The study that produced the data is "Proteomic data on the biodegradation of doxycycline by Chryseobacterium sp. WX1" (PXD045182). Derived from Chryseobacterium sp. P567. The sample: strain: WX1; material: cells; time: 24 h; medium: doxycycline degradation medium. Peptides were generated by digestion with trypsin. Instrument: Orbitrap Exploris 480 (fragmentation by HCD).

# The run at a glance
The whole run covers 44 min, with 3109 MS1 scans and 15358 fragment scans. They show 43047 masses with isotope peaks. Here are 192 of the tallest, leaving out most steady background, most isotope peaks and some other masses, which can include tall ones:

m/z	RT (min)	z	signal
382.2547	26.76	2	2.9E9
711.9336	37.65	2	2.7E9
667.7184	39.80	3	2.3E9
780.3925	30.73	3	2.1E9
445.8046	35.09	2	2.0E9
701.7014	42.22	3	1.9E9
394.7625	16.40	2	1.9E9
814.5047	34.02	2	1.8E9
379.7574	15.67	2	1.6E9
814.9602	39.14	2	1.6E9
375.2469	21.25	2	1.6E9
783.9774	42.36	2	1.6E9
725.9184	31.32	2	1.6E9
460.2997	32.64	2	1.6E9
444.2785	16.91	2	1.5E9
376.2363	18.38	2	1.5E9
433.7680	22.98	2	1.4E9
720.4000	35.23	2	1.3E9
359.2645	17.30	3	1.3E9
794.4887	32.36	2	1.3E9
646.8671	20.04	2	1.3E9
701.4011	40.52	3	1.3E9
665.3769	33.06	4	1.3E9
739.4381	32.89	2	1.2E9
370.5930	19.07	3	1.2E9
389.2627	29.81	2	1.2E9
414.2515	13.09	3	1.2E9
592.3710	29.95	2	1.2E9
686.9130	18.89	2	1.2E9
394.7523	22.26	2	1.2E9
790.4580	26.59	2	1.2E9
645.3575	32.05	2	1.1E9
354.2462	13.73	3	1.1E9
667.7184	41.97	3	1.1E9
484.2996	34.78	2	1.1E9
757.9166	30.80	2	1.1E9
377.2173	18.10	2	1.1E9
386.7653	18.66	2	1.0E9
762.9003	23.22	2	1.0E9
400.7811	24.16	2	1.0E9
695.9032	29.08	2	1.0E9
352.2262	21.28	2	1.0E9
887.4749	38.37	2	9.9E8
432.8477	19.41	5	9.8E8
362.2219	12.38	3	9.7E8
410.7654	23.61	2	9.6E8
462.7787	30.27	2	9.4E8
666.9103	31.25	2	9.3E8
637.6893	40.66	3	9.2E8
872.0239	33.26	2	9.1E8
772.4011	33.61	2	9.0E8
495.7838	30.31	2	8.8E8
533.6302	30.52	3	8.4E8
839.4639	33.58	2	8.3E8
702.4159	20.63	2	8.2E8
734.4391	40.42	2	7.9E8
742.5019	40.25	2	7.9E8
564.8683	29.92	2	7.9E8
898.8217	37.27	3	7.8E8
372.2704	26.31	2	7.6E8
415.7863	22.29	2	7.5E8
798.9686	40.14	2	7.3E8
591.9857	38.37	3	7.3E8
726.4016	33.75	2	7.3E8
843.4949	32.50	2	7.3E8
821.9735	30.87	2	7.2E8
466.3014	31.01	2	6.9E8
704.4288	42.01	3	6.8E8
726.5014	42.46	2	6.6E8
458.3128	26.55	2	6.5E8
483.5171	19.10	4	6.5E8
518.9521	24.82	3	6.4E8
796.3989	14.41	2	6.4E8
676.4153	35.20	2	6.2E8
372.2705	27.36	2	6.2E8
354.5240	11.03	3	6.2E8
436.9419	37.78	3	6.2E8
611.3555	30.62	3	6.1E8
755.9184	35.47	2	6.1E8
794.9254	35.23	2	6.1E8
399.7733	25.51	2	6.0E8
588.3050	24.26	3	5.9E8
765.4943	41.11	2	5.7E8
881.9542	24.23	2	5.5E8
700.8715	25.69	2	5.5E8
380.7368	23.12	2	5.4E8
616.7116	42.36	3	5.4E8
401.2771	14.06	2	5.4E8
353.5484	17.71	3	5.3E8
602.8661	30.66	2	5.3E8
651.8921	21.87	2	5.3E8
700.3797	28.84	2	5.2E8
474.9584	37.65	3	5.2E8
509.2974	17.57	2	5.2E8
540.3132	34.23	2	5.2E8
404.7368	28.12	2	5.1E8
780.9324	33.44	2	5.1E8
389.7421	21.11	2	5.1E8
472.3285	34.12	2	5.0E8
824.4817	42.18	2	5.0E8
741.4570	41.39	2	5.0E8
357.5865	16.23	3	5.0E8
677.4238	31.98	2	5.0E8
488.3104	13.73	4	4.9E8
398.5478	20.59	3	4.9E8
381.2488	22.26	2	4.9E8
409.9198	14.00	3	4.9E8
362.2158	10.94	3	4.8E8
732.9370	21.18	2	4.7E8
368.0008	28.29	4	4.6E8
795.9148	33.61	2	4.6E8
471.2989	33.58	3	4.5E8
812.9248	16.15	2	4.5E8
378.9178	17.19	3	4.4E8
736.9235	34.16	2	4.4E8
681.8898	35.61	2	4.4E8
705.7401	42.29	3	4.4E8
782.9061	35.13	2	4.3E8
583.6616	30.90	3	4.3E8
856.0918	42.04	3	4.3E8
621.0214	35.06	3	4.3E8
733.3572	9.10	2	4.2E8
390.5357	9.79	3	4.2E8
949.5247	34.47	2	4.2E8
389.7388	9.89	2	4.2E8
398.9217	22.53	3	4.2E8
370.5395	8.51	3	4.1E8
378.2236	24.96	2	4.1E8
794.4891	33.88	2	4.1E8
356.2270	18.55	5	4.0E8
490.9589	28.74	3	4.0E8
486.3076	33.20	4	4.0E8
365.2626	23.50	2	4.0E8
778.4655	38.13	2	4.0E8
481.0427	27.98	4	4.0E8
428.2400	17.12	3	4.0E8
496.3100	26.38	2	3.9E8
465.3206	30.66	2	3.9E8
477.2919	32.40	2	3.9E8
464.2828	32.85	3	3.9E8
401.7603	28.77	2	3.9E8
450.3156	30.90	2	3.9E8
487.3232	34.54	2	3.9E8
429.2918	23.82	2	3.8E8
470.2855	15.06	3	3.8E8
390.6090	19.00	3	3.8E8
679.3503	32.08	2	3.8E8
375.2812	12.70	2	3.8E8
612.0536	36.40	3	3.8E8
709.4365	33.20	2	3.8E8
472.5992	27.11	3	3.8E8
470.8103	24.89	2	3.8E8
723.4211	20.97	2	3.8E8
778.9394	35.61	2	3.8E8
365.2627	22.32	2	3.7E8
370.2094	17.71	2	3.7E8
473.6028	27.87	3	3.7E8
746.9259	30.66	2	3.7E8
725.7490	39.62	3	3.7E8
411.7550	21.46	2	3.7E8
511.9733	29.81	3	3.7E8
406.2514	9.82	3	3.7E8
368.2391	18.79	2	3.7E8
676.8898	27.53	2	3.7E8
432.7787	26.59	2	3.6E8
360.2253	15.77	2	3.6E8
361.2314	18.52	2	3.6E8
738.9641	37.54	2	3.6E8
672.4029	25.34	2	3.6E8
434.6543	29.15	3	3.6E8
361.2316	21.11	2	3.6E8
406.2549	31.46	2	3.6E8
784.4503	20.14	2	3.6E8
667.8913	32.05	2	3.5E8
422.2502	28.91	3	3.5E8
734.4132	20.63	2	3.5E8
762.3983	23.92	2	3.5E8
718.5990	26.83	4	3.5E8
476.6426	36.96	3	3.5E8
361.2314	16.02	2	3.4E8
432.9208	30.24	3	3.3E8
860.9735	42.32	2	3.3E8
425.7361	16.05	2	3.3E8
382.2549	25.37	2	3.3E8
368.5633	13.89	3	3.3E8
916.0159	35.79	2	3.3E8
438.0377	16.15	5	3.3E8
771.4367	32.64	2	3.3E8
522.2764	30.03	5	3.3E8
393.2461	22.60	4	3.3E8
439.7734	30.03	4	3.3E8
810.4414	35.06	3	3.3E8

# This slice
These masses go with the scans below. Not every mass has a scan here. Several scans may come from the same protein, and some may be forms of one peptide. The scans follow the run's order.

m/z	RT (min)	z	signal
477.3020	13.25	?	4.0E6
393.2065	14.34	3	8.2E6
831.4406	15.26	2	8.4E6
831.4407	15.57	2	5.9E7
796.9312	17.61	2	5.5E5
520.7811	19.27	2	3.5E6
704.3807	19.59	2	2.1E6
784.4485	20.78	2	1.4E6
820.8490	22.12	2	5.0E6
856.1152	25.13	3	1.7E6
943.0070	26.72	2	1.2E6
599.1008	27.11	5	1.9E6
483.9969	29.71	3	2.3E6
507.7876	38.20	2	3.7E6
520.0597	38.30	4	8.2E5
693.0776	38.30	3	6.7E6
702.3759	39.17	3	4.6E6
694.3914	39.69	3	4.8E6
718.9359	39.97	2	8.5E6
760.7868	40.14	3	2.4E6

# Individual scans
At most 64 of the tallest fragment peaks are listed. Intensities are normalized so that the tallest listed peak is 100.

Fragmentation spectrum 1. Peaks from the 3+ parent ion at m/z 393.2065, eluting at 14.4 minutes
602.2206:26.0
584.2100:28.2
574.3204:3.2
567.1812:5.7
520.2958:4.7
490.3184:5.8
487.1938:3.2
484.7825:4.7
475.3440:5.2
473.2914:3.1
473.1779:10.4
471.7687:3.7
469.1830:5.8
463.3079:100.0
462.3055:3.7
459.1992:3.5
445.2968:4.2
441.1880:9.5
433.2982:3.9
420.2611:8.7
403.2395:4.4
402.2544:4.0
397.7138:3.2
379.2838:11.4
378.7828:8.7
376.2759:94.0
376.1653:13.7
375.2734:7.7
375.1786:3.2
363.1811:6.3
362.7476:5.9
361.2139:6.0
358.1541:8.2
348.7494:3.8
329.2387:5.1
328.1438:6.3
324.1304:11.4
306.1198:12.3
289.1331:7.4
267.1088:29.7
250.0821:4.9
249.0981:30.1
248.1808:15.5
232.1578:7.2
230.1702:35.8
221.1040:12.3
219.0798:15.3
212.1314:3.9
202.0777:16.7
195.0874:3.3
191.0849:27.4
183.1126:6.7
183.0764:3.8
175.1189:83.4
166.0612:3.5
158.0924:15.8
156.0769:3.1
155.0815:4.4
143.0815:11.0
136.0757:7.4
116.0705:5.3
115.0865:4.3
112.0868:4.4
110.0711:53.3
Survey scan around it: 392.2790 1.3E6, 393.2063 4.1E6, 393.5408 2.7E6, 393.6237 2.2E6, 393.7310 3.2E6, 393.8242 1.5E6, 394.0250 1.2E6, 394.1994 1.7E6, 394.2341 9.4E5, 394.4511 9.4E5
Shortlist:
1) EHGYDISK(+229.16) 99%
From: Aldo/keto reductase (EU348_07735, A0A411DL45, Chryseobacterium indologenes)
Annotation:
463.3079 → y(2)
376.2759 → y(1)
110.0711 → H immonium
230.1702 → whole tag
249.0981 → b(2)-H2O
267.1088 → b(2)
584.2100 → b(5)-H2O
602.2206 → b(5)
306.1198 → b(3)-H2O
324.1304 → b(3)
473.1779 → int. HGYD
358.1541 → b(6)^2
136.0757 → Y immonium
232.1578 → y(2)^2
469.1830 → b(4)-H2O
445.2968 → y(2)-H2O
459.1992 → a(4)
195.0874 → int. HG
487.1938 → b(4)

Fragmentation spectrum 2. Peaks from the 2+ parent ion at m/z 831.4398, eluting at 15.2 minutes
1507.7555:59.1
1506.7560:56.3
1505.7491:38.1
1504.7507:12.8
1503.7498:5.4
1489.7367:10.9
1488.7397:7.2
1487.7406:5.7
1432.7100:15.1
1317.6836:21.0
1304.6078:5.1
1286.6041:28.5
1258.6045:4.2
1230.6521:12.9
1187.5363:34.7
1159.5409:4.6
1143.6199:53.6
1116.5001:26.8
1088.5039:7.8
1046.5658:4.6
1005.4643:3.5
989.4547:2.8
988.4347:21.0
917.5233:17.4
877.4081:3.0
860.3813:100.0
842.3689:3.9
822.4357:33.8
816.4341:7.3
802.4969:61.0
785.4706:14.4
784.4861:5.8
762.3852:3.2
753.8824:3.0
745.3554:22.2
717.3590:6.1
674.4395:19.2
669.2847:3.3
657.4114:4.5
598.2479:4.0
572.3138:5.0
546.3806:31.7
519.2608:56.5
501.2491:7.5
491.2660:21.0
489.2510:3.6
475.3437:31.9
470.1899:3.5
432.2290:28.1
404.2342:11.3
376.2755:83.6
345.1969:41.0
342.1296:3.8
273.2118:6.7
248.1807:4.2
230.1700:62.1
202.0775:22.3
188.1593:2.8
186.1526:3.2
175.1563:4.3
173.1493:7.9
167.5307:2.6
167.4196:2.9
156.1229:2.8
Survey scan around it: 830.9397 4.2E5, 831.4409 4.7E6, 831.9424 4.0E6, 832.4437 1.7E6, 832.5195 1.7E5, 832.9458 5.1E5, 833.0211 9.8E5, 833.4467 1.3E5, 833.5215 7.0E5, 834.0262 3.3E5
Shortlist:
1) (+229.16)-N(+0.98)SSPEDQQAVK(+229.16) 99%
From: YtxH domain-containing protein (EG352_04570, A0A1Z3W0W3, Chryseobacterium indologenes)
Annotation:
860.3813 → b(6)
376.2755 → y(1)
230.1700 → whole tag
802.4969 → y(5)
519.2608 → b(3)
1143.6199 → y(8)
345.1969 → b(1)
1187.5363 → b(9)
822.4357 → precursor-H2O^2
475.3437 → y(2)
546.3806 → y(3)
1286.6041 → b(10)
432.2290 → b(2)
1116.5001 → b(8)
745.3554 → b(5)
988.4347 → b(7)
1317.6836 → y(10)
491.2660 → a(3)
674.4395 → y(4)
917.5233 → y(6)
785.4706 → y(5)-NH3
1230.6521 → y(9)
404.2342 → a(2)
1088.5039 → a(8)
501.2491 → b(3)-H2O
717.3590 → a(5)
572.3138 → y(8)^2
1046.5658 → y(7)
1159.5409 → a(9)
657.4114 → y(4)-NH3
1258.6045 → a(10)
598.2479 → int. PEDQQ
842.3689 → b(6)-H2O
342.1296 → int. PED
470.1899 → int. PEDQ
669.2847 → int. PEDQQA

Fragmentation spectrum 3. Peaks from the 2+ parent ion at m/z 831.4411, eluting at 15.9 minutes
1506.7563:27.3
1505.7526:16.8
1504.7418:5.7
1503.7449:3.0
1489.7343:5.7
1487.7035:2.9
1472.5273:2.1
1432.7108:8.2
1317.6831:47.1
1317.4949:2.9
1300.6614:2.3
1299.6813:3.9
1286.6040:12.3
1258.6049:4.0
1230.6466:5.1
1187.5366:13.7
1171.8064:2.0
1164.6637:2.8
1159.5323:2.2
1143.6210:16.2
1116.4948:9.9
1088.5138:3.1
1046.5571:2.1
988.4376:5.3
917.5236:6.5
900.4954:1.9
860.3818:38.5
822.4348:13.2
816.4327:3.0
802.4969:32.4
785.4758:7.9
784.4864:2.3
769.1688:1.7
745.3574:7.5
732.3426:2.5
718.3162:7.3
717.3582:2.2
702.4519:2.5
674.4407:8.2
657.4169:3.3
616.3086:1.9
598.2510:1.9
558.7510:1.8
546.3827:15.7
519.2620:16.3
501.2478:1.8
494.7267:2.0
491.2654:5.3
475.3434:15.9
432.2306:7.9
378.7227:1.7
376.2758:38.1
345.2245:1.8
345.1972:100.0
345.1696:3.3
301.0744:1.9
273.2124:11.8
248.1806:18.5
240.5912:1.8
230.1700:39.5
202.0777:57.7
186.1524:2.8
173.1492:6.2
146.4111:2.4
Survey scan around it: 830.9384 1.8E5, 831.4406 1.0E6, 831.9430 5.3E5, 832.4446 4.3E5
The same precursor as scan 2. The peaks in common include that scan's y(3), y(4), y(5), y(6), y(7), y(8), y(9) and y(10).
Shortlist:
1) (+229.16)-N(+0.98)SSPEDQQAVK(+229.16) 99%
From: YtxH domain-containing protein (EG352_04570, A0A1Z3W0W3, Chryseobacterium indologenes)
Annotation:
345.1972 → b(1)
1317.6831 → y(10)
230.1700 → whole tag
860.3818 → b(6)
376.2758 → y(1)
802.4969 → y(5)
519.2620 → b(3)
1143.6210 → y(8)
475.3434 → y(2)
546.3827 → y(3)
1187.5366 → b(9)
822.4348 → precursor-H2O^2
1286.6040 → b(10)
1116.4948 → b(8)
674.4407 → y(4)
432.2306 → b(2)
785.4758 → y(5)-NH3
745.3574 → b(5)
917.5236 → y(6)
491.2654 → a(3)
988.4376 → b(7)
1230.6466 → y(9)
1258.6049 → a(10)
1299.6813 → y(10)-H2O
657.4169 → y(4)-NH3
1300.6614 → y(10)-NH3
717.3582 → a(5)
1046.5571 → y(7)
616.3086 → b(4)
900.4954 → y(6)-NH3
501.2478 → b(3)-H2O

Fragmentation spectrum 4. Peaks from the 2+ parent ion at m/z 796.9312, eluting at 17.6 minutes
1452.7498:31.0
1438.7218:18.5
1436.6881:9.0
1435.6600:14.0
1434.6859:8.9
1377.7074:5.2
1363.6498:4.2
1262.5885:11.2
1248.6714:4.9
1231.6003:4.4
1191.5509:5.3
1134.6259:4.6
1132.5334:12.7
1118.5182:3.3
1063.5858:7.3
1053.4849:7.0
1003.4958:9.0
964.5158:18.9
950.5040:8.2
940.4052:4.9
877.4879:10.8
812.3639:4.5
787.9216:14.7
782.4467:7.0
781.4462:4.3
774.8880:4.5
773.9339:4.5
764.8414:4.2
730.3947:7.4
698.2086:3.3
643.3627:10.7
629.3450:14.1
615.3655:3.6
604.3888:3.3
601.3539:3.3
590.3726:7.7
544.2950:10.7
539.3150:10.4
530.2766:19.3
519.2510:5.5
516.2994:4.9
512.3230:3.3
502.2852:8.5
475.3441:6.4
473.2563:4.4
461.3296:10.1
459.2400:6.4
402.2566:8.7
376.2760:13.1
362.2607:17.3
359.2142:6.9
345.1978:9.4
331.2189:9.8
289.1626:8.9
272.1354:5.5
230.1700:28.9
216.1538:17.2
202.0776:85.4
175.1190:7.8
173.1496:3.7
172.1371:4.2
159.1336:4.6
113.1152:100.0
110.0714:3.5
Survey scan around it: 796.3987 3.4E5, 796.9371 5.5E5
Shortlist:
1) (+229.16)-ENGVSGSEEVK(+229.16) 95%
From: a variant or close relative of Electron transfer flavoprotein subunit alpha/FixB family protein (EG352_04240, A0A1Z3W113, Chryseobacterium indologenes)
Annotation:
230.1700 → whole tag
530.2766 → b(3)
964.5158 → y(7)
787.9216 → precursor-H2O^2
629.3450 → b(4)
376.2760 → y(1)
877.4879 → y(6)
331.2189 → a(1)
502.2852 → a(3)
1063.5858 → y(8)
359.2142 → b(1)
475.3441 → y(2)
473.2563 → b(2)
604.3888 → y(3)
1118.5182 → b(9)
601.3539 → a(4)

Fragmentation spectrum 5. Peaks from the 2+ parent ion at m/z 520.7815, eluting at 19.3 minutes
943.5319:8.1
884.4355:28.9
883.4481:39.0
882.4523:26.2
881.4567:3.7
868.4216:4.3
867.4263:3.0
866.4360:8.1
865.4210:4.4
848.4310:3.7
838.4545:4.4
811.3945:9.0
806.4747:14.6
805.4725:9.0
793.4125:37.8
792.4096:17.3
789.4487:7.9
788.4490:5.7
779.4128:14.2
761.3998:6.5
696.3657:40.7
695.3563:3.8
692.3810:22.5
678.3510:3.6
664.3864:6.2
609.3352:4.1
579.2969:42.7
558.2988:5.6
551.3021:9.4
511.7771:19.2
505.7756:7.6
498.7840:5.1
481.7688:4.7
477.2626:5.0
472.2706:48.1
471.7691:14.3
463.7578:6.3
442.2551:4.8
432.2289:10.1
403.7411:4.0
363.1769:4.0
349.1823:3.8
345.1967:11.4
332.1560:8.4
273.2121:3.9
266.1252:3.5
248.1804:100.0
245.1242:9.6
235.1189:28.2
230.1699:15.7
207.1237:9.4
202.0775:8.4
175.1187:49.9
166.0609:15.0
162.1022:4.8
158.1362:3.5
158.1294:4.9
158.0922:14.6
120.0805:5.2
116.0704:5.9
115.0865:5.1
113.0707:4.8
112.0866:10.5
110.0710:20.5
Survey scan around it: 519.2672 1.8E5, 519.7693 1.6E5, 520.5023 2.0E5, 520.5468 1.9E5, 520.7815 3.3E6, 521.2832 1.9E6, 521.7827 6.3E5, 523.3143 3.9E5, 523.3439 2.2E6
Shortlist:
1) (+229.16)-DSFISSR 99%
From: SDR family oxidoreductase (EU348_11580, A0A411DN46, Chryseobacterium indologenes)
Annotation:
175.1187 → y(1)
579.2969 → b(3)
696.3657 → y(6)
692.3810 → b(4)
511.7771 → precursor-H2O^2
230.1699 → whole tag
158.0922 → y(1)-NH3
779.4128 → b(5)
345.1967 → b(1)
112.0866 → R-NH3 immonium
432.2289 → b(2)
245.1242 → y(2)-NH3
551.3021 → a(3)
332.1560 → y(3)-NH3
761.3998 → b(5)-H2O
664.3864 → a(4)
120.0805 → F immonium
609.3352 → y(5)
349.1823 → y(3)
848.4310 → b(6)-H2O
678.3510 → y(6)-H2O

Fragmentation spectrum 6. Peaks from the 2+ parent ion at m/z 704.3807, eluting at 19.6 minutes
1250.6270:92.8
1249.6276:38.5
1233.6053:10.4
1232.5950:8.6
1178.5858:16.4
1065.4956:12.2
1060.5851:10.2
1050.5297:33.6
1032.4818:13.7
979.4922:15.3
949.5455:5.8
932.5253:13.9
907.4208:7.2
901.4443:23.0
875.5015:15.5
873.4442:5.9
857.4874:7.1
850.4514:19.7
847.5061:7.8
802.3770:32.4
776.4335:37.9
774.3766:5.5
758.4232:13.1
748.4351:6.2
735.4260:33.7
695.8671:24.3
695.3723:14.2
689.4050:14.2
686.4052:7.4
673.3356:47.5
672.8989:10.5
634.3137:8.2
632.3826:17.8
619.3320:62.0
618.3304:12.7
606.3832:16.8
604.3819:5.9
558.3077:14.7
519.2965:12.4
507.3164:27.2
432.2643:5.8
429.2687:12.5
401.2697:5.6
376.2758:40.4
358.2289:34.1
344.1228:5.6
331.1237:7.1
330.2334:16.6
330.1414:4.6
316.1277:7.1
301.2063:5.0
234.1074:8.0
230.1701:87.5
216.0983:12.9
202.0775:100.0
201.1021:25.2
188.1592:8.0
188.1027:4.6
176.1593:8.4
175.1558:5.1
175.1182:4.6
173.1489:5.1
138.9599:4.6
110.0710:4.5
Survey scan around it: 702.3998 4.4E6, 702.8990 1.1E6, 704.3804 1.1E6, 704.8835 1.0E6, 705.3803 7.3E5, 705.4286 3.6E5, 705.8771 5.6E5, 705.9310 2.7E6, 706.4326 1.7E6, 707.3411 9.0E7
Shortlist:
1) (+229.16)-QAEDEVMK(+229.16) 99%
From: Response regulator transcription factor (EU348_04100, A0A411DJ61, Chryseobacterium indologenes)
Annotation:
230.1701 → whole tag
673.3356 → b(4)
376.2758 → y(1)
358.2289 → b(1)
735.4260 → y(4)
1050.5297 → y(7)
802.3770 → b(5)
507.3164 → y(2)
695.8671 → precursor-NH3^2
901.4443 → b(6)
850.4514 → y(5)
606.3832 → y(3)
330.2334 → a(1)
979.4922 → y(6)
558.3077 → b(3)
695.3723 → precursor-H2O^2
1032.4818 → b(7)
429.2687 → b(2)
873.4442 → a(6)
401.2697 → a(2)
774.3766 → a(5)

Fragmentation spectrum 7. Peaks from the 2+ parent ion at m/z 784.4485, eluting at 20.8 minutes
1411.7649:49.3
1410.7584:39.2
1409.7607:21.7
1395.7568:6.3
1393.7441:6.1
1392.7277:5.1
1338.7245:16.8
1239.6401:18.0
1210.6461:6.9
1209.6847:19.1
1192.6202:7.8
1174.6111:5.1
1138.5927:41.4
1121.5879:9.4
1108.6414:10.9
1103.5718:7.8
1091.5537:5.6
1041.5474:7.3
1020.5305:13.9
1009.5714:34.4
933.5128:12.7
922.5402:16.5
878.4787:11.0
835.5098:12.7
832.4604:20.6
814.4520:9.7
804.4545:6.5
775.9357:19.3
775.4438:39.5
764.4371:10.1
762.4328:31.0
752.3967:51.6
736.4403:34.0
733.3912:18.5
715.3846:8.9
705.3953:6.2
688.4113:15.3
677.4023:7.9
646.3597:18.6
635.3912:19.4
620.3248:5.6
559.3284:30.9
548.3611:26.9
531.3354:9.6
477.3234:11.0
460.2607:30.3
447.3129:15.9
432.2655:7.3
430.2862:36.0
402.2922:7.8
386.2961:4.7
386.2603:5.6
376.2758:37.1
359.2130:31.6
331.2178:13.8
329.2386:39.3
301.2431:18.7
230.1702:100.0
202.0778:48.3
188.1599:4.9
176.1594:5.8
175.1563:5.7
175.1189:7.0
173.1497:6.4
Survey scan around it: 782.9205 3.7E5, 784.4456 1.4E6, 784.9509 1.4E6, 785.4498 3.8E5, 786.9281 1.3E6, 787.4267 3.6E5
Shortlist:
1) (+229.16)-ETVSSVTSTAK(+229.16) 99%
From: DUF937 domain-containing protein (EU348_08315, A0A411DLC9, Chryseobacterium indologenes)
Annotation:
230.1702 → whole tag
775.4438 → precursor-H2O^2
376.2758 → y(1)
430.2862 → y(2)-NH3
1009.5714 → y(8)
736.4403 → y(5)
359.2130 → b(1)
559.3284 → b(3)
460.2607 → b(2)
548.3611 → y(3)
832.4604 → b(6)
635.3912 → y(4)
775.9357 → precursor-NH3^2
1209.6847 → y(10)
646.3597 → b(4)
733.3912 → b(5)
922.5402 → y(7)
447.3129 → y(2)
331.2178 → a(1)
933.5128 → b(7)
835.5098 → y(6)
1108.6414 → y(9)
814.4520 → b(6)-H2O
531.3354 → a(3)
1121.5879 → b(9)
715.3846 → b(5)-H2O
1103.5718 → b(9)-H2O
1192.6202 → b(10)
432.2655 → a(2)
705.3953 → a(5)
1174.6111 → b(10)-H2O

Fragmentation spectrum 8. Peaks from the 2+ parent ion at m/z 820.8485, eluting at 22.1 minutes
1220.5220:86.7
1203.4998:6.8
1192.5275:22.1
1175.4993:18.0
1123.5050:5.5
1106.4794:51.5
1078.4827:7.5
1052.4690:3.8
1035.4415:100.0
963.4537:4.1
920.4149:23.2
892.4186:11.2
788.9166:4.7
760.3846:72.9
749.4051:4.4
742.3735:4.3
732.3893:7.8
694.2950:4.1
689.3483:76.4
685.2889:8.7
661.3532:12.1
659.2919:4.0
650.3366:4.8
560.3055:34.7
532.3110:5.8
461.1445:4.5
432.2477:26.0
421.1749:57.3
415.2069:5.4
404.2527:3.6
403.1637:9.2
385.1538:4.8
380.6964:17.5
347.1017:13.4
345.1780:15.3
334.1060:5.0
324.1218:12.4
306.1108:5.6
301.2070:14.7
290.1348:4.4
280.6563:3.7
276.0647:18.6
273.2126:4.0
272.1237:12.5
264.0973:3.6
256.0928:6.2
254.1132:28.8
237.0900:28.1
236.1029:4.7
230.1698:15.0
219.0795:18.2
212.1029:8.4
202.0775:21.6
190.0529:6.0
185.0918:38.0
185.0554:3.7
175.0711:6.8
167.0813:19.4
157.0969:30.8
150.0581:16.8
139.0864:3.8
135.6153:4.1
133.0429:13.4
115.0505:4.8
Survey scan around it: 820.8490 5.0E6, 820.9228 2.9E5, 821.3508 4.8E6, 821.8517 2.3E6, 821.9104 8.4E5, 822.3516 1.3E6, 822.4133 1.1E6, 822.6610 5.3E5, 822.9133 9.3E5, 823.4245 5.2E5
Shortlist:
1) (+229.16)-AMQEAC(+57.02)DANPSSM 99%
From: Malonyl CoA-acyl carrier protein transacylase (fabD, A0A411DR06, Chryseobacterium indologenes)
Annotation:
1035.4415 → b(7)
1220.5220 → b(9)
689.3483 → b(4)
760.3846 → b(5)
421.1749 → y(4)
1106.4794 → b(8)
185.0918 → int. PS
560.3055 → b(3)
157.0969 → int. PS-CO
254.1132 → int. PSS-H2O
237.0900 → y(2)
432.2477 → b(2)
920.4149 → b(6)
1192.5275 → a(9)
167.0813 → int. PS-H2O
276.0647 → int. C(+57.02)D
219.0795 → y(2)-H2O
150.0581 → y(1)
230.1698 → whole tag
301.2070 → b(1)
133.0429 → C(cam) immonium
347.1017 → int. AC(+57.02)D
272.1237 → int. PSS
324.1218 → y(3)
661.3532 → a(4)
892.4186 → a(6)
403.1637 → y(4)-H2O
212.1029 → int. NP
732.3893 → a(5)
1078.4827 → a(8)
1203.4998 → b(9)-NH3
175.0711 → int. SS
532.3110 → a(3)
306.1108 → y(3)-H2O
461.1445 → int. C(+57.02)DAN
742.3735 → b(5)-H2O
273.2126 → a(1)
404.2527 → a(2)

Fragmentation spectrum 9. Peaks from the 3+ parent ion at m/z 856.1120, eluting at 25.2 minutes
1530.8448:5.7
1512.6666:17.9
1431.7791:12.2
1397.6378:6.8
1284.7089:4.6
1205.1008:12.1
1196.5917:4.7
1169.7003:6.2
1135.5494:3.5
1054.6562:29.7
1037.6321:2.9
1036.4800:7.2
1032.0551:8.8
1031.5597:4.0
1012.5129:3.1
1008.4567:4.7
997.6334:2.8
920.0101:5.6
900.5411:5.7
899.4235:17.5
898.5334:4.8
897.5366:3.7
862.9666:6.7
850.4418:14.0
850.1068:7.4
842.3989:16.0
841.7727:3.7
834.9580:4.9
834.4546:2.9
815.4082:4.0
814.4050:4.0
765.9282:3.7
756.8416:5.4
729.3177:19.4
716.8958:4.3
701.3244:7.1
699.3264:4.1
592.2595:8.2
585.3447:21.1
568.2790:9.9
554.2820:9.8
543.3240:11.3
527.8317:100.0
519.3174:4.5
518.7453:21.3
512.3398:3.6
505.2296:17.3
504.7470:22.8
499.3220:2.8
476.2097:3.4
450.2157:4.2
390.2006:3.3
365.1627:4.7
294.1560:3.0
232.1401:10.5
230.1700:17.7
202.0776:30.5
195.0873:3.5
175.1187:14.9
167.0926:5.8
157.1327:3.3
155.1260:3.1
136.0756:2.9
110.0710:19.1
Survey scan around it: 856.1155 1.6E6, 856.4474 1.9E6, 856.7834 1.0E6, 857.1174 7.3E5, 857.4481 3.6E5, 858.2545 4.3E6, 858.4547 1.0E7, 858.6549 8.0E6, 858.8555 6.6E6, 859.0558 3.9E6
Shortlist:
1) (+229.16)-C(+57.02)DSHLGHVFDDGPK(+229.16)PTGLR 99%
From: peptide-methionine (R)-S-oxide reductase (msrB, A0A411DRI3, Chryseobacterium indologenes)
Annotation:
527.8317 → y(8)^2
1054.6562 → y(8)
518.7453 → b(7)^2
585.3447 → y(9)^2
729.3177 → b(4)
110.0710 → H immonium
1512.6666 → b(11)
230.1700 → whole tag
899.4235 → b(6)
505.2296 → b(2)
842.3989 → b(5)
175.1187 → y(1)
850.4418 → precursor-NH3^3
1431.7791 → y(11)
543.3240 → y(5)
568.2790 → b(8)^2
1032.0551 → y(17)^2 isotope
592.2595 → b(3)
850.1068 → precursor-H2O^3
1036.4800 → b(7)
701.3244 → a(4)
1397.6378 → b(10)
862.9666 → y(14)^2
167.0926 → int. GH-CO
1530.8448 → y(12)
756.8416 → b(11)^2
834.9580 → y(13)^2 isotope
365.1627 → b(4)^2
1284.7089 → y(10)
519.3174 → y(8)-NH3^2
450.2157 → b(6)^2
699.3264 → b(10)^2
815.4082 → a(5) isotope
814.4050 → a(5)
1031.5597 → y(17)^2
765.9282 → y(12)^2
512.3398 → int. GPK(+229.16)
1135.5494 → b(8)
195.0873 → int. GH
390.2006 → b(1)
1012.5129 → b(14)^2
294.1560 → int. GHV
834.4546 → y(13)^2
1037.6321 → y(8)-NH3
499.3220 → y(7)^2
997.6334 → y(7)

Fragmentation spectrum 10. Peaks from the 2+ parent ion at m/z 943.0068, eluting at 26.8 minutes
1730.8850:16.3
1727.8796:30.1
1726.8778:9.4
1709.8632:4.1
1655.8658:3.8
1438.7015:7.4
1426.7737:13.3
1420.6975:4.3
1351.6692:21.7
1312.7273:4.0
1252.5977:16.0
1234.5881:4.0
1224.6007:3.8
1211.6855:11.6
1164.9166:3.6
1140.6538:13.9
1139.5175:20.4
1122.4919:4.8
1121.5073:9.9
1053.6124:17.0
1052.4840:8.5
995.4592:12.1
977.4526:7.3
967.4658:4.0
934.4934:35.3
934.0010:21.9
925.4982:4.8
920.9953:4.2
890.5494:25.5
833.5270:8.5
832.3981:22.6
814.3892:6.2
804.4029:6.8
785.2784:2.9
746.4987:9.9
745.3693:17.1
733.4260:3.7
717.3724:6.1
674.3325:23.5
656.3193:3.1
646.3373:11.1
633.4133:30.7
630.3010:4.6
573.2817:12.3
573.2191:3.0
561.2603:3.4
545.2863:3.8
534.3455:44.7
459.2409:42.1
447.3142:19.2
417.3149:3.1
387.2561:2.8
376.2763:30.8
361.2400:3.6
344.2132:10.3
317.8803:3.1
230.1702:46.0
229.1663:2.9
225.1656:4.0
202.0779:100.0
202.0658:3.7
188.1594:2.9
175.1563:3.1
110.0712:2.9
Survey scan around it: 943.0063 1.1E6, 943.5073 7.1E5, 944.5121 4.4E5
Shortlist:
1) (+229.16)-NDNTASYGSIVSAK(+229.16) 99%
From: N-acetylmuramoyl-L-alanine amidase (AOB46_20050, A0A0N0ZW36, Chryseobacterium indologenes)
Annotation:
230.1702 → whole tag
534.3455 → y(3)
459.2409 → b(2)
934.4934 → precursor-NH3^2
376.2763 → y(1)
633.4133 → y(4)
890.5494 → y(7)
674.3325 → b(4)
832.3981 → b(6)
934.0010 → precursor-H2O^2
1351.6692 → b(11)
1139.5175 → b(9)
447.3142 → y(2)
745.3693 → b(5)
1053.6124 → y(8)
1252.5977 → b(10)
1140.6538 → y(9)
1426.7737 → y(12)
573.2817 → b(3)
995.4592 → b(7)
1211.6855 → y(10)
646.3373 → a(4)
344.2132 → b(1)
746.4987 → y(5)
1121.5073 → b(9)-H2O
1052.4840 → b(8)
833.5270 → y(6)
1438.7015 → b(12)
977.4526 → b(7)-H2O
804.4029 → a(6)
814.3892 → b(6)-H2O
717.3724 → a(5)
1122.4919 → b(9)-NH3
1420.6975 → b(12)-H2O
967.4658 → a(7)
1312.7273 → y(11)
1234.5881 → b(10)-H2O
545.2863 → a(3)
1224.6007 → a(10)
656.3193 → b(4)-H2O

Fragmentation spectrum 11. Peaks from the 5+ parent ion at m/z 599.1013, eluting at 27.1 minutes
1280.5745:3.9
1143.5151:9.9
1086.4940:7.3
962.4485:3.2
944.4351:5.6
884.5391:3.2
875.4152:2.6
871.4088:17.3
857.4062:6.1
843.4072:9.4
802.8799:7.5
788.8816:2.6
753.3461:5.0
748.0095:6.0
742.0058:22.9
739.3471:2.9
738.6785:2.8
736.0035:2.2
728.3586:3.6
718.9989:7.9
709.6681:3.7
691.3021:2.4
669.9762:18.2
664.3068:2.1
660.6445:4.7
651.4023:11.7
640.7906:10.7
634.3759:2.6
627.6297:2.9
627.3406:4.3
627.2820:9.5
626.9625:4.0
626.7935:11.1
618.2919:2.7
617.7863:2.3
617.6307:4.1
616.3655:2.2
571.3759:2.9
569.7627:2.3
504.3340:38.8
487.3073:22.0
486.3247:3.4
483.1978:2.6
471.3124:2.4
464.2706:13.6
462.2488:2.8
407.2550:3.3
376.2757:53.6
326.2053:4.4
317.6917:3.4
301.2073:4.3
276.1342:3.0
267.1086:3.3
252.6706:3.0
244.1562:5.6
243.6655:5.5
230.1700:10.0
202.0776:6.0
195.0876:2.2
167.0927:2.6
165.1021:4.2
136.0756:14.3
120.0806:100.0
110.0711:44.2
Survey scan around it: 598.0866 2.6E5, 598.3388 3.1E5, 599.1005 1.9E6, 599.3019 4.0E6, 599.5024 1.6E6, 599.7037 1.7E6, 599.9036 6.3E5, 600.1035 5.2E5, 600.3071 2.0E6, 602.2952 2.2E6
Shortlist:
1) (+229.16)-AYYTDQDGHPQVHHEFSVFQK(+229.16) 99%
From: YchJ family protein (EU348_13945, A0A411DPC8, Chryseobacterium indologenes)
Annotation:
120.0806 → F immonium
376.2757 → y(1)
110.0711 → H immonium
504.3340 → y(2)
487.3073 → y(2)-NH3
669.9762 → b(15)^3
871.4088 → b(13)^2
136.0756 → Y immonium
464.2706 → b(2)
651.4023 → y(3)
640.7906 → b(9)^2
230.1700 → whole tag
1143.5151 → b(8)
843.4072 → b(5)
718.9989 → b(16)^3
802.8799 → b(12)^2
1086.4940 → b(7)
748.0095 → b(17)^3
244.1562 → y(2)-NH3^2
753.3461 → b(11)^2
326.2053 → y(3)^2
301.2073 → b(1)
626.9625 → b(14)^3
1280.5745 → b(9)
486.3247 → y(2)-H2O
317.6917 → y(3)-NH3^2
267.1086 → int. HE
276.1342 → int. FQ
252.6706 → y(2)^2
462.2488 → int. HPQV
634.3759 → y(3)-NH3
167.0927 → int. GH-CO
195.0876 → int. GH

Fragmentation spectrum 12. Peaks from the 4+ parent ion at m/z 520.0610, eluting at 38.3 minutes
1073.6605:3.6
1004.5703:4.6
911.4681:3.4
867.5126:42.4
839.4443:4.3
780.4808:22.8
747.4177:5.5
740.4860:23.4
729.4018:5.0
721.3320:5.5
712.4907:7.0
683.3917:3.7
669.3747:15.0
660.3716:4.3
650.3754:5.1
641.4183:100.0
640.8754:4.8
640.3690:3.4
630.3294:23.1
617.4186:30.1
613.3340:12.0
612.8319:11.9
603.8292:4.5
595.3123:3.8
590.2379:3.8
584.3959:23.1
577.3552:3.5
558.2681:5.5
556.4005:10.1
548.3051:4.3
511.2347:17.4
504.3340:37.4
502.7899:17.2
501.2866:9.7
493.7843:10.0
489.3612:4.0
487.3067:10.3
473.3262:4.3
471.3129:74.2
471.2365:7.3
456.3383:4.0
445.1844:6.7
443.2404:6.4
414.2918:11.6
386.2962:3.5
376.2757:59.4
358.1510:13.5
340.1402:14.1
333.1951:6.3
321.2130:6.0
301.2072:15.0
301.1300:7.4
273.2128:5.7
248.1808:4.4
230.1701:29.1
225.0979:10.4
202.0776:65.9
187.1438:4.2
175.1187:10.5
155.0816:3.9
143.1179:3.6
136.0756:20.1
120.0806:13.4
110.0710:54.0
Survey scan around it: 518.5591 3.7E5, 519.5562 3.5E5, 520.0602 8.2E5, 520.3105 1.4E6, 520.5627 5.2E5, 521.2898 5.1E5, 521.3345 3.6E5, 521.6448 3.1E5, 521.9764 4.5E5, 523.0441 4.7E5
Shortlist:
1) (+229.16)-ALGLGVLGYHSYLQK(+229.16) 99%
From: Ribonucleoside-diphosphate reductase subunit alpha (EU348_05175, A0A411DJS0, Chryseobacterium indologenes)
Annotation:
641.4183 → b(5)
471.3129 → b(3)
376.2757 → y(1)
110.0710 → H immonium
867.5126 → y(5)
504.3340 → y(2)
617.4186 → y(3)
230.1701 → whole tag
740.4860 → b(6)
584.3959 → b(4)
780.4808 → y(4)
136.0756 → Y immonium
502.7899 → y(6)^2
669.3747 → y(9)^2
301.2072 → b(1)
358.1510 → int. GYH
613.3340 → y(8)^2 isotope
612.8319 → y(8)^2
414.2918 → b(2)
225.0979 → int. HS
487.3067 → y(2)-NH3
556.4005 → a(4)
493.7843 → y(6)-H2O^2
301.1300 → int. YH
471.2365 → int. LGYH
712.4907 → a(6)
445.1844 → int. GYHS
273.2128 → a(1)
747.4177 → y(11)^2
640.8754 → b(11)-H2O^2 isotope
1004.5703 → y(6)
603.8292 → y(8)-H2O^2
660.3716 → y(9)-H2O^2
1073.6605 → b(9)
386.2962 → a(2)
640.3690 → b(11)-H2O^2

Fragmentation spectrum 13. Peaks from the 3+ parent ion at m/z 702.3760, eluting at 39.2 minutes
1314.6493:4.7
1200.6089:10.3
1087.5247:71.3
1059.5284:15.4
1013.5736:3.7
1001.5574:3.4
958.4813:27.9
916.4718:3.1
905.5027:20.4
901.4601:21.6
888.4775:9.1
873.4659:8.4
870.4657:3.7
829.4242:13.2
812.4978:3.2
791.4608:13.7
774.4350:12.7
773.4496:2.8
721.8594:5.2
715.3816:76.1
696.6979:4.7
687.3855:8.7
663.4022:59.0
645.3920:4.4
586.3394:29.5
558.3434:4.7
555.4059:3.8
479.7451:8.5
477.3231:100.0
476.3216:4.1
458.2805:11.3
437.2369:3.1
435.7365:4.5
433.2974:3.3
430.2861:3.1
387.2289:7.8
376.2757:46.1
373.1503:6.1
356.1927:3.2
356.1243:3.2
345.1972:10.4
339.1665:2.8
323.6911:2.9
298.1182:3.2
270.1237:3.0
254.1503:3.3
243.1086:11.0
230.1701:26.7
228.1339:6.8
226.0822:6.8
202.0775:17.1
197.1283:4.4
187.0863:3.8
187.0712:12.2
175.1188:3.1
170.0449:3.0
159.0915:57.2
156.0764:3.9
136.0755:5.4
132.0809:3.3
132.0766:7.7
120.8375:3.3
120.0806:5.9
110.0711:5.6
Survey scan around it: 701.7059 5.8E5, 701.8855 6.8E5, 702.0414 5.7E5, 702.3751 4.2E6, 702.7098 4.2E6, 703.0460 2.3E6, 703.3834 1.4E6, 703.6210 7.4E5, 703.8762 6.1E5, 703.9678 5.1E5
Shortlist:
1) (+229.16)-DLQEWGEINQWTK(+229.16) 99%
From: YchJ family protein (EU348_13945, A0A411DPC8, Chryseobacterium indologenes)
Annotation:
477.3231 → y(2)
715.3816 → b(4)
1087.5247 → b(7)
663.4022 → y(3)
159.0915 → W immonium
376.2757 → y(1)
586.3394 → b(3)
958.4813 → b(6)
230.1701 → whole tag
901.4601 → b(5)
905.5027 → y(5)
1059.5284 → a(7)
791.4608 → y(4)
774.4350 → y(4)-NH3
187.0712 → int. GE
458.2805 → b(2)
243.1086 → int. NQ
345.1972 → b(1)
1200.6089 → b(8)
888.4775 → y(5)-NH3
687.3855 → a(4)
873.4659 → a(5)
387.2289 → y(4)-H2O^2
228.1339 → int. IN
373.1503 → int. EWG
558.3434 → a(3)
696.6979 → precursor-NH3^3
1314.6493 → b(9)
645.3920 → y(3)-H2O
1001.5574 → y(6)-NH3
356.1927 → int. INQ
430.2861 → a(2)
323.6911 → y(3)-NH3^2
773.4496 → y(4)-H2O

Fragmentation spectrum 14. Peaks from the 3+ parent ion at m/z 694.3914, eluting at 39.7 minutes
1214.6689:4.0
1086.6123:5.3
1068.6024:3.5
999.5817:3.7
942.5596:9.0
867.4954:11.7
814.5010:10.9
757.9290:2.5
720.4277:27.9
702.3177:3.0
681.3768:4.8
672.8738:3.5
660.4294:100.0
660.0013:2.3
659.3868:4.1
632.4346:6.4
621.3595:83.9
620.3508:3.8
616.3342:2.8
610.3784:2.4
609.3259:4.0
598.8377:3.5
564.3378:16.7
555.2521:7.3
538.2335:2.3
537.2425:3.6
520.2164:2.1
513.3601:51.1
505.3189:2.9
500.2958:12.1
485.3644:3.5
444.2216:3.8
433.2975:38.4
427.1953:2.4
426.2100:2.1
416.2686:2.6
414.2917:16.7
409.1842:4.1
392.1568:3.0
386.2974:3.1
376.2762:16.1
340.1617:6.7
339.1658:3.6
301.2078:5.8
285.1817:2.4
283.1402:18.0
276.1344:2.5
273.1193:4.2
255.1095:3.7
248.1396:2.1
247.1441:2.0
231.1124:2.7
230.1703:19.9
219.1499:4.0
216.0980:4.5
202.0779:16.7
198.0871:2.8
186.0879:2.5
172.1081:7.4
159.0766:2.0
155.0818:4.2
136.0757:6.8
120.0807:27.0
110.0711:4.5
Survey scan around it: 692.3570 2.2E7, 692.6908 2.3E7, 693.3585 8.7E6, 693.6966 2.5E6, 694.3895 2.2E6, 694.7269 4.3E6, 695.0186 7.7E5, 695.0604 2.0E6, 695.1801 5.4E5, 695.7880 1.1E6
Shortlist:
1) (+229.16)-ALVFPGQGSQFVGMGK(+229.16) 99%
From: Malonyl CoA-acyl carrier protein transacylase (fabD, A0A411DR06, Chryseobacterium indologenes)
Annotation:
660.4294 → b(4)
621.3595 → y(4)
513.3601 → b(3)
433.2975 → y(2)
720.4277 → y(5)
120.0807 → F immonium
230.1703 → whole tag
283.1402 → int. PGQ
414.2917 → b(2)
564.3378 → y(3)
376.2762 → y(1)
867.4954 → y(6)
814.5010 → b(6)
942.5596 → b(7)
555.2521 → int. PGQGSQ
340.1617 → int. PGQG
632.4346 → a(4)
301.2078 → b(1)
1086.6123 → b(9)
216.0980 → int. SQ
155.0818 → int. PG
273.1193 → int. QGS
219.1499 → int. VF-CO
1214.6689 → b(10)
255.1095 → int. QGS-H2O
999.5817 → b(8)
485.3644 → a(3)
1068.6024 → b(9)-H2O
386.2974 → a(2)
198.0871 → int. SQ-H2O
416.2686 → y(2)-NH3
186.0879 → int. GQ
276.1344 → int. QF
427.1953 → int. PGQGS
248.1396 → int. QF-CO
247.1441 → int. VF

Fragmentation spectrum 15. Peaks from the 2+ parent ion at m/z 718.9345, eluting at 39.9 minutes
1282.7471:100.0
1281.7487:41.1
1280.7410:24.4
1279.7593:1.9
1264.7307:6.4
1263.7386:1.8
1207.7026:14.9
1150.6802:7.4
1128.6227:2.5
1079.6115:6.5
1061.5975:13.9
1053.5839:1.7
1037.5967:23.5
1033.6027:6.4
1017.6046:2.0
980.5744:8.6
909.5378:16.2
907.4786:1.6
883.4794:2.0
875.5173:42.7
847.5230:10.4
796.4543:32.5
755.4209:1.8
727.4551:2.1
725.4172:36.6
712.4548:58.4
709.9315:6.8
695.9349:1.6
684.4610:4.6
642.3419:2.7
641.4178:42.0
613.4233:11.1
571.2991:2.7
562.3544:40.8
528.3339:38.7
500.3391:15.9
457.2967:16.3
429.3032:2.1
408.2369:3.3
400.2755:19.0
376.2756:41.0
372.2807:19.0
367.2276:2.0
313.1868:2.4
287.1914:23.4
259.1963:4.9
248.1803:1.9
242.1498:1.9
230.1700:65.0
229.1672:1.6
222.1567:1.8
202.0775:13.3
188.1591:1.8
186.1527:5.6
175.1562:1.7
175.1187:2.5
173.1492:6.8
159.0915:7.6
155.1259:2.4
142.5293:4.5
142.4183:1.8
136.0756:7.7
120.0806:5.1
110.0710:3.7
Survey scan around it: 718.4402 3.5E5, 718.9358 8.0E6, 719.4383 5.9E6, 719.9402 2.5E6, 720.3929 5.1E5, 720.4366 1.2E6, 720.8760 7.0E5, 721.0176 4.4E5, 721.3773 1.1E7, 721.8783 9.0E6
Shortlist:
1) (+229.16)-GLGAIAYWK(+229.16) 50%
2) (+229.16)-GLGALAYWK(+229.16) 50%
From: YtxH domain-containing protein (EG352_04570, A0A1Z3W0W3, Chryseobacterium indologenes)
Annotation for the leading candidate:
230.1700 → whole tag
712.4548 → b(6)
875.5173 → b(7)
641.4178 → b(5)
376.2756 → y(1)
562.3544 → y(2)
528.3339 → b(4)
725.4172 → y(3)
796.4543 → y(4)
1037.5967 → y(7)
287.1914 → b(1)
372.2807 → a(2)
400.2755 → b(2)
457.2967 → b(3)
909.5378 → y(5)
500.3391 → a(4)
1061.5975 → b(8)
613.4233 → a(5)
847.5230 → a(7)
980.5744 → y(6)
136.0756 → Y immonium
159.0915 → W immonium
1150.6802 → y(8)
709.9315 → precursor-H2O^2
1033.6027 → a(8)
259.1963 → a(1)
684.4610 → a(6)
313.1868 → int. GAIA
429.3032 → a(3)
242.1498 → int. LGA

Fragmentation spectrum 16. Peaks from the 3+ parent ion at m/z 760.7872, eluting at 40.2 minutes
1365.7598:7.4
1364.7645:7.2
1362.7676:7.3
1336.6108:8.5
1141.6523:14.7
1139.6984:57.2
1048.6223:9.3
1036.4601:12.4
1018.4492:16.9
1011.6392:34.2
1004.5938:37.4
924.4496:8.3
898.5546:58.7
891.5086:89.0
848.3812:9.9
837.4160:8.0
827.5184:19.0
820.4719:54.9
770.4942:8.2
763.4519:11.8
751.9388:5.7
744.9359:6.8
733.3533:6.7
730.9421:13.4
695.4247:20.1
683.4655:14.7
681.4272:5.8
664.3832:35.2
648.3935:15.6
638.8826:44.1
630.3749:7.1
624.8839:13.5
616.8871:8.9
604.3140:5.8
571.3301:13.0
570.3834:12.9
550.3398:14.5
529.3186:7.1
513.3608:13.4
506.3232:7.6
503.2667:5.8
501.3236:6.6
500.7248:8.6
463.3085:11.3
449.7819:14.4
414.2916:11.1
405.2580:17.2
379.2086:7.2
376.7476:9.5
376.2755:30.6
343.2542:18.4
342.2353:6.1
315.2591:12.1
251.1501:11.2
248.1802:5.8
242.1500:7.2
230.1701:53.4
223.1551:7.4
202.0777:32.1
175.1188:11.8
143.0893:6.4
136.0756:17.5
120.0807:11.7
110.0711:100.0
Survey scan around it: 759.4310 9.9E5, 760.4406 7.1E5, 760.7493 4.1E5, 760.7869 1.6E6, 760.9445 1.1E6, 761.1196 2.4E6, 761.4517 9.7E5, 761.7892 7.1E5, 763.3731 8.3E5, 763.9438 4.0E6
Shortlist:
1) (+229.16)-IAVGISGAIQHLAGVNSSK(+229.16) 99%
From: a variant or close relative of Electron transfer flavoprotein subunit alpha/FixB family protein (EG352_04240, A0A1Z3W113, Chryseobacterium indologenes)
Annotation:
110.0711 → H immonium
891.5086 → y(7)
898.5546 → b(8)
1139.6984 → b(10)
820.4719 → y(6)
230.1701 → whole tag
638.8826 → b(11)^2
1004.5938 → y(8)
664.3832 → y(4)
1011.6392 → b(9)
376.2755 → y(1)
695.4247 → b(12)^2
827.5184 → b(7)
343.2542 → b(1)
1141.6523 → y(9)
683.4655 → b(5)
550.3398 → y(3)
513.3608 → b(3)
730.9421 → b(13)^2
571.3301 → y(9)^2
570.3834 → b(4)
315.2591 → a(1)
763.4519 → y(5)
463.3085 → y(2)
251.1501 → int. HL
414.2916 → b(2)
770.4942 → b(6)
1365.7598 → y(11)-NH3
223.1551 → y(2)-H2O^2
242.1500 → int. IQ
379.2086 → int. IQH
630.3749 → b(11)-NH3^2

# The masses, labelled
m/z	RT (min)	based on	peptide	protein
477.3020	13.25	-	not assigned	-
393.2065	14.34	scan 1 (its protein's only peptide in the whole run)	EHGYDISK(+229.16)	Aldo/keto reductase (A0A411DL45) (rests on one peptide)
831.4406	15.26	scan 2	(+229.16)-N(+0.98)SSPEDQQAVK(+229.16)	YtxH domain-containing protein (A0A1Z3W0W3)
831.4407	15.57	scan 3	(+229.16)-N(+0.98)SSPEDQQAVK(+229.16)	YtxH domain-containing protein (A0A1Z3W0W3)
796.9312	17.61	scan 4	(+229.16)-ENGVSGSEEVK(+229.16)	a variant or close relative of Electron transfer flavoprotein subunit alpha/FixB family protein (A0A1Z3W113)
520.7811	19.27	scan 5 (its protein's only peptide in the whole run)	(+229.16)-DSFISSR	SDR family oxidoreductase (A0A411DN46) (rests on one peptide)
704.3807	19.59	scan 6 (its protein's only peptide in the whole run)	(+229.16)-QAEDEVMK(+229.16)	Response regulator transcription factor (A0A411DJ61) (rests on one peptide)
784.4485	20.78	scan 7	(+229.16)-ETVSSVTSTAK(+229.16)	DUF937 domain-containing protein (A0A411DLC9)
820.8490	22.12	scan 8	(+229.16)-AMQEAC(+57.02)DANPSSM	fabD
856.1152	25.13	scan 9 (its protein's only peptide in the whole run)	(+229.16)-C(+57.02)DSHLGHVFDDGPK(+229.16)PTGLR	msrB (rests on one peptide)
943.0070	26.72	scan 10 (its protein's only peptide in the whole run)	(+229.16)-NDNTASYGSIVSAK(+229.16)	N-acetylmuramoyl-L-alanine amidase (A0A0N0ZW36) (rests on one peptide)
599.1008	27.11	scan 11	(+229.16)-AYYTDQDGHPQVHHEFSVFQK(+229.16)	YchJ family protein (A0A411DPC8)
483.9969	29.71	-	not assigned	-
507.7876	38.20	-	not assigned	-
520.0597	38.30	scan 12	(+229.16)-ALGLGVLGYHSYLQK(+229.16)	Ribonucleoside-diphosphate reductase subunit alpha (A0A411DJS0)
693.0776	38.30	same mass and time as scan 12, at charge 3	(+229.16)-ALGLGVLGYHSYLQK(+229.16)	Ribonucleoside-diphosphate reductase subunit alpha (A0A411DJS0)
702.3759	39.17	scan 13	(+229.16)-DLQEWGEINQWTK(+229.16)	YchJ family protein (A0A411DPC8)
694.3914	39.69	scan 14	(+229.16)-ALVFPGQGSQFVGMGK(+229.16)	fabD
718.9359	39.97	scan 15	(+229.16)-GLGAIAYWK(+229.16) (I or L uncertain)	YtxH domain-containing protein (A0A1Z3W0W3)
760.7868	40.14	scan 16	(+229.16)-IAVGISGAIQHLAGVNSSK(+229.16)	a variant or close relative of Electron transfer flavoprotein subunit alpha/FixB family protein (A0A1Z3W113)

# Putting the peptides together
- Scans 2, 3 and 15: 2 peptides of YtxH domain-containing protein (EG352_04570, A0A1Z3W0W3, Chryseobacterium indologenes). These scans cover residues 13-21 and 24-34 of its 78 residues.
- Scans 4 and 16: 2 peptides of Electron transfer flavoprotein subunit alpha/FixB family protein (EG352_04240, A0A1Z3W113, Chryseobacterium indologenes) or of its close relatives.
- Scans 8 and 14: 2 peptides of Malonyl CoA-acyl carrier protein transacylase (fabD, A0A411DR06, Chryseobacterium indologenes). These scans cover residues 3-18 and 115-127 of its 291 residues.
- Scans 11 and 13: 2 peptides of YchJ family protein (EU348_13945, A0A411DPC8, Chryseobacterium indologenes). These scans cover residues 63-75 and 91-111 of its 129 residues.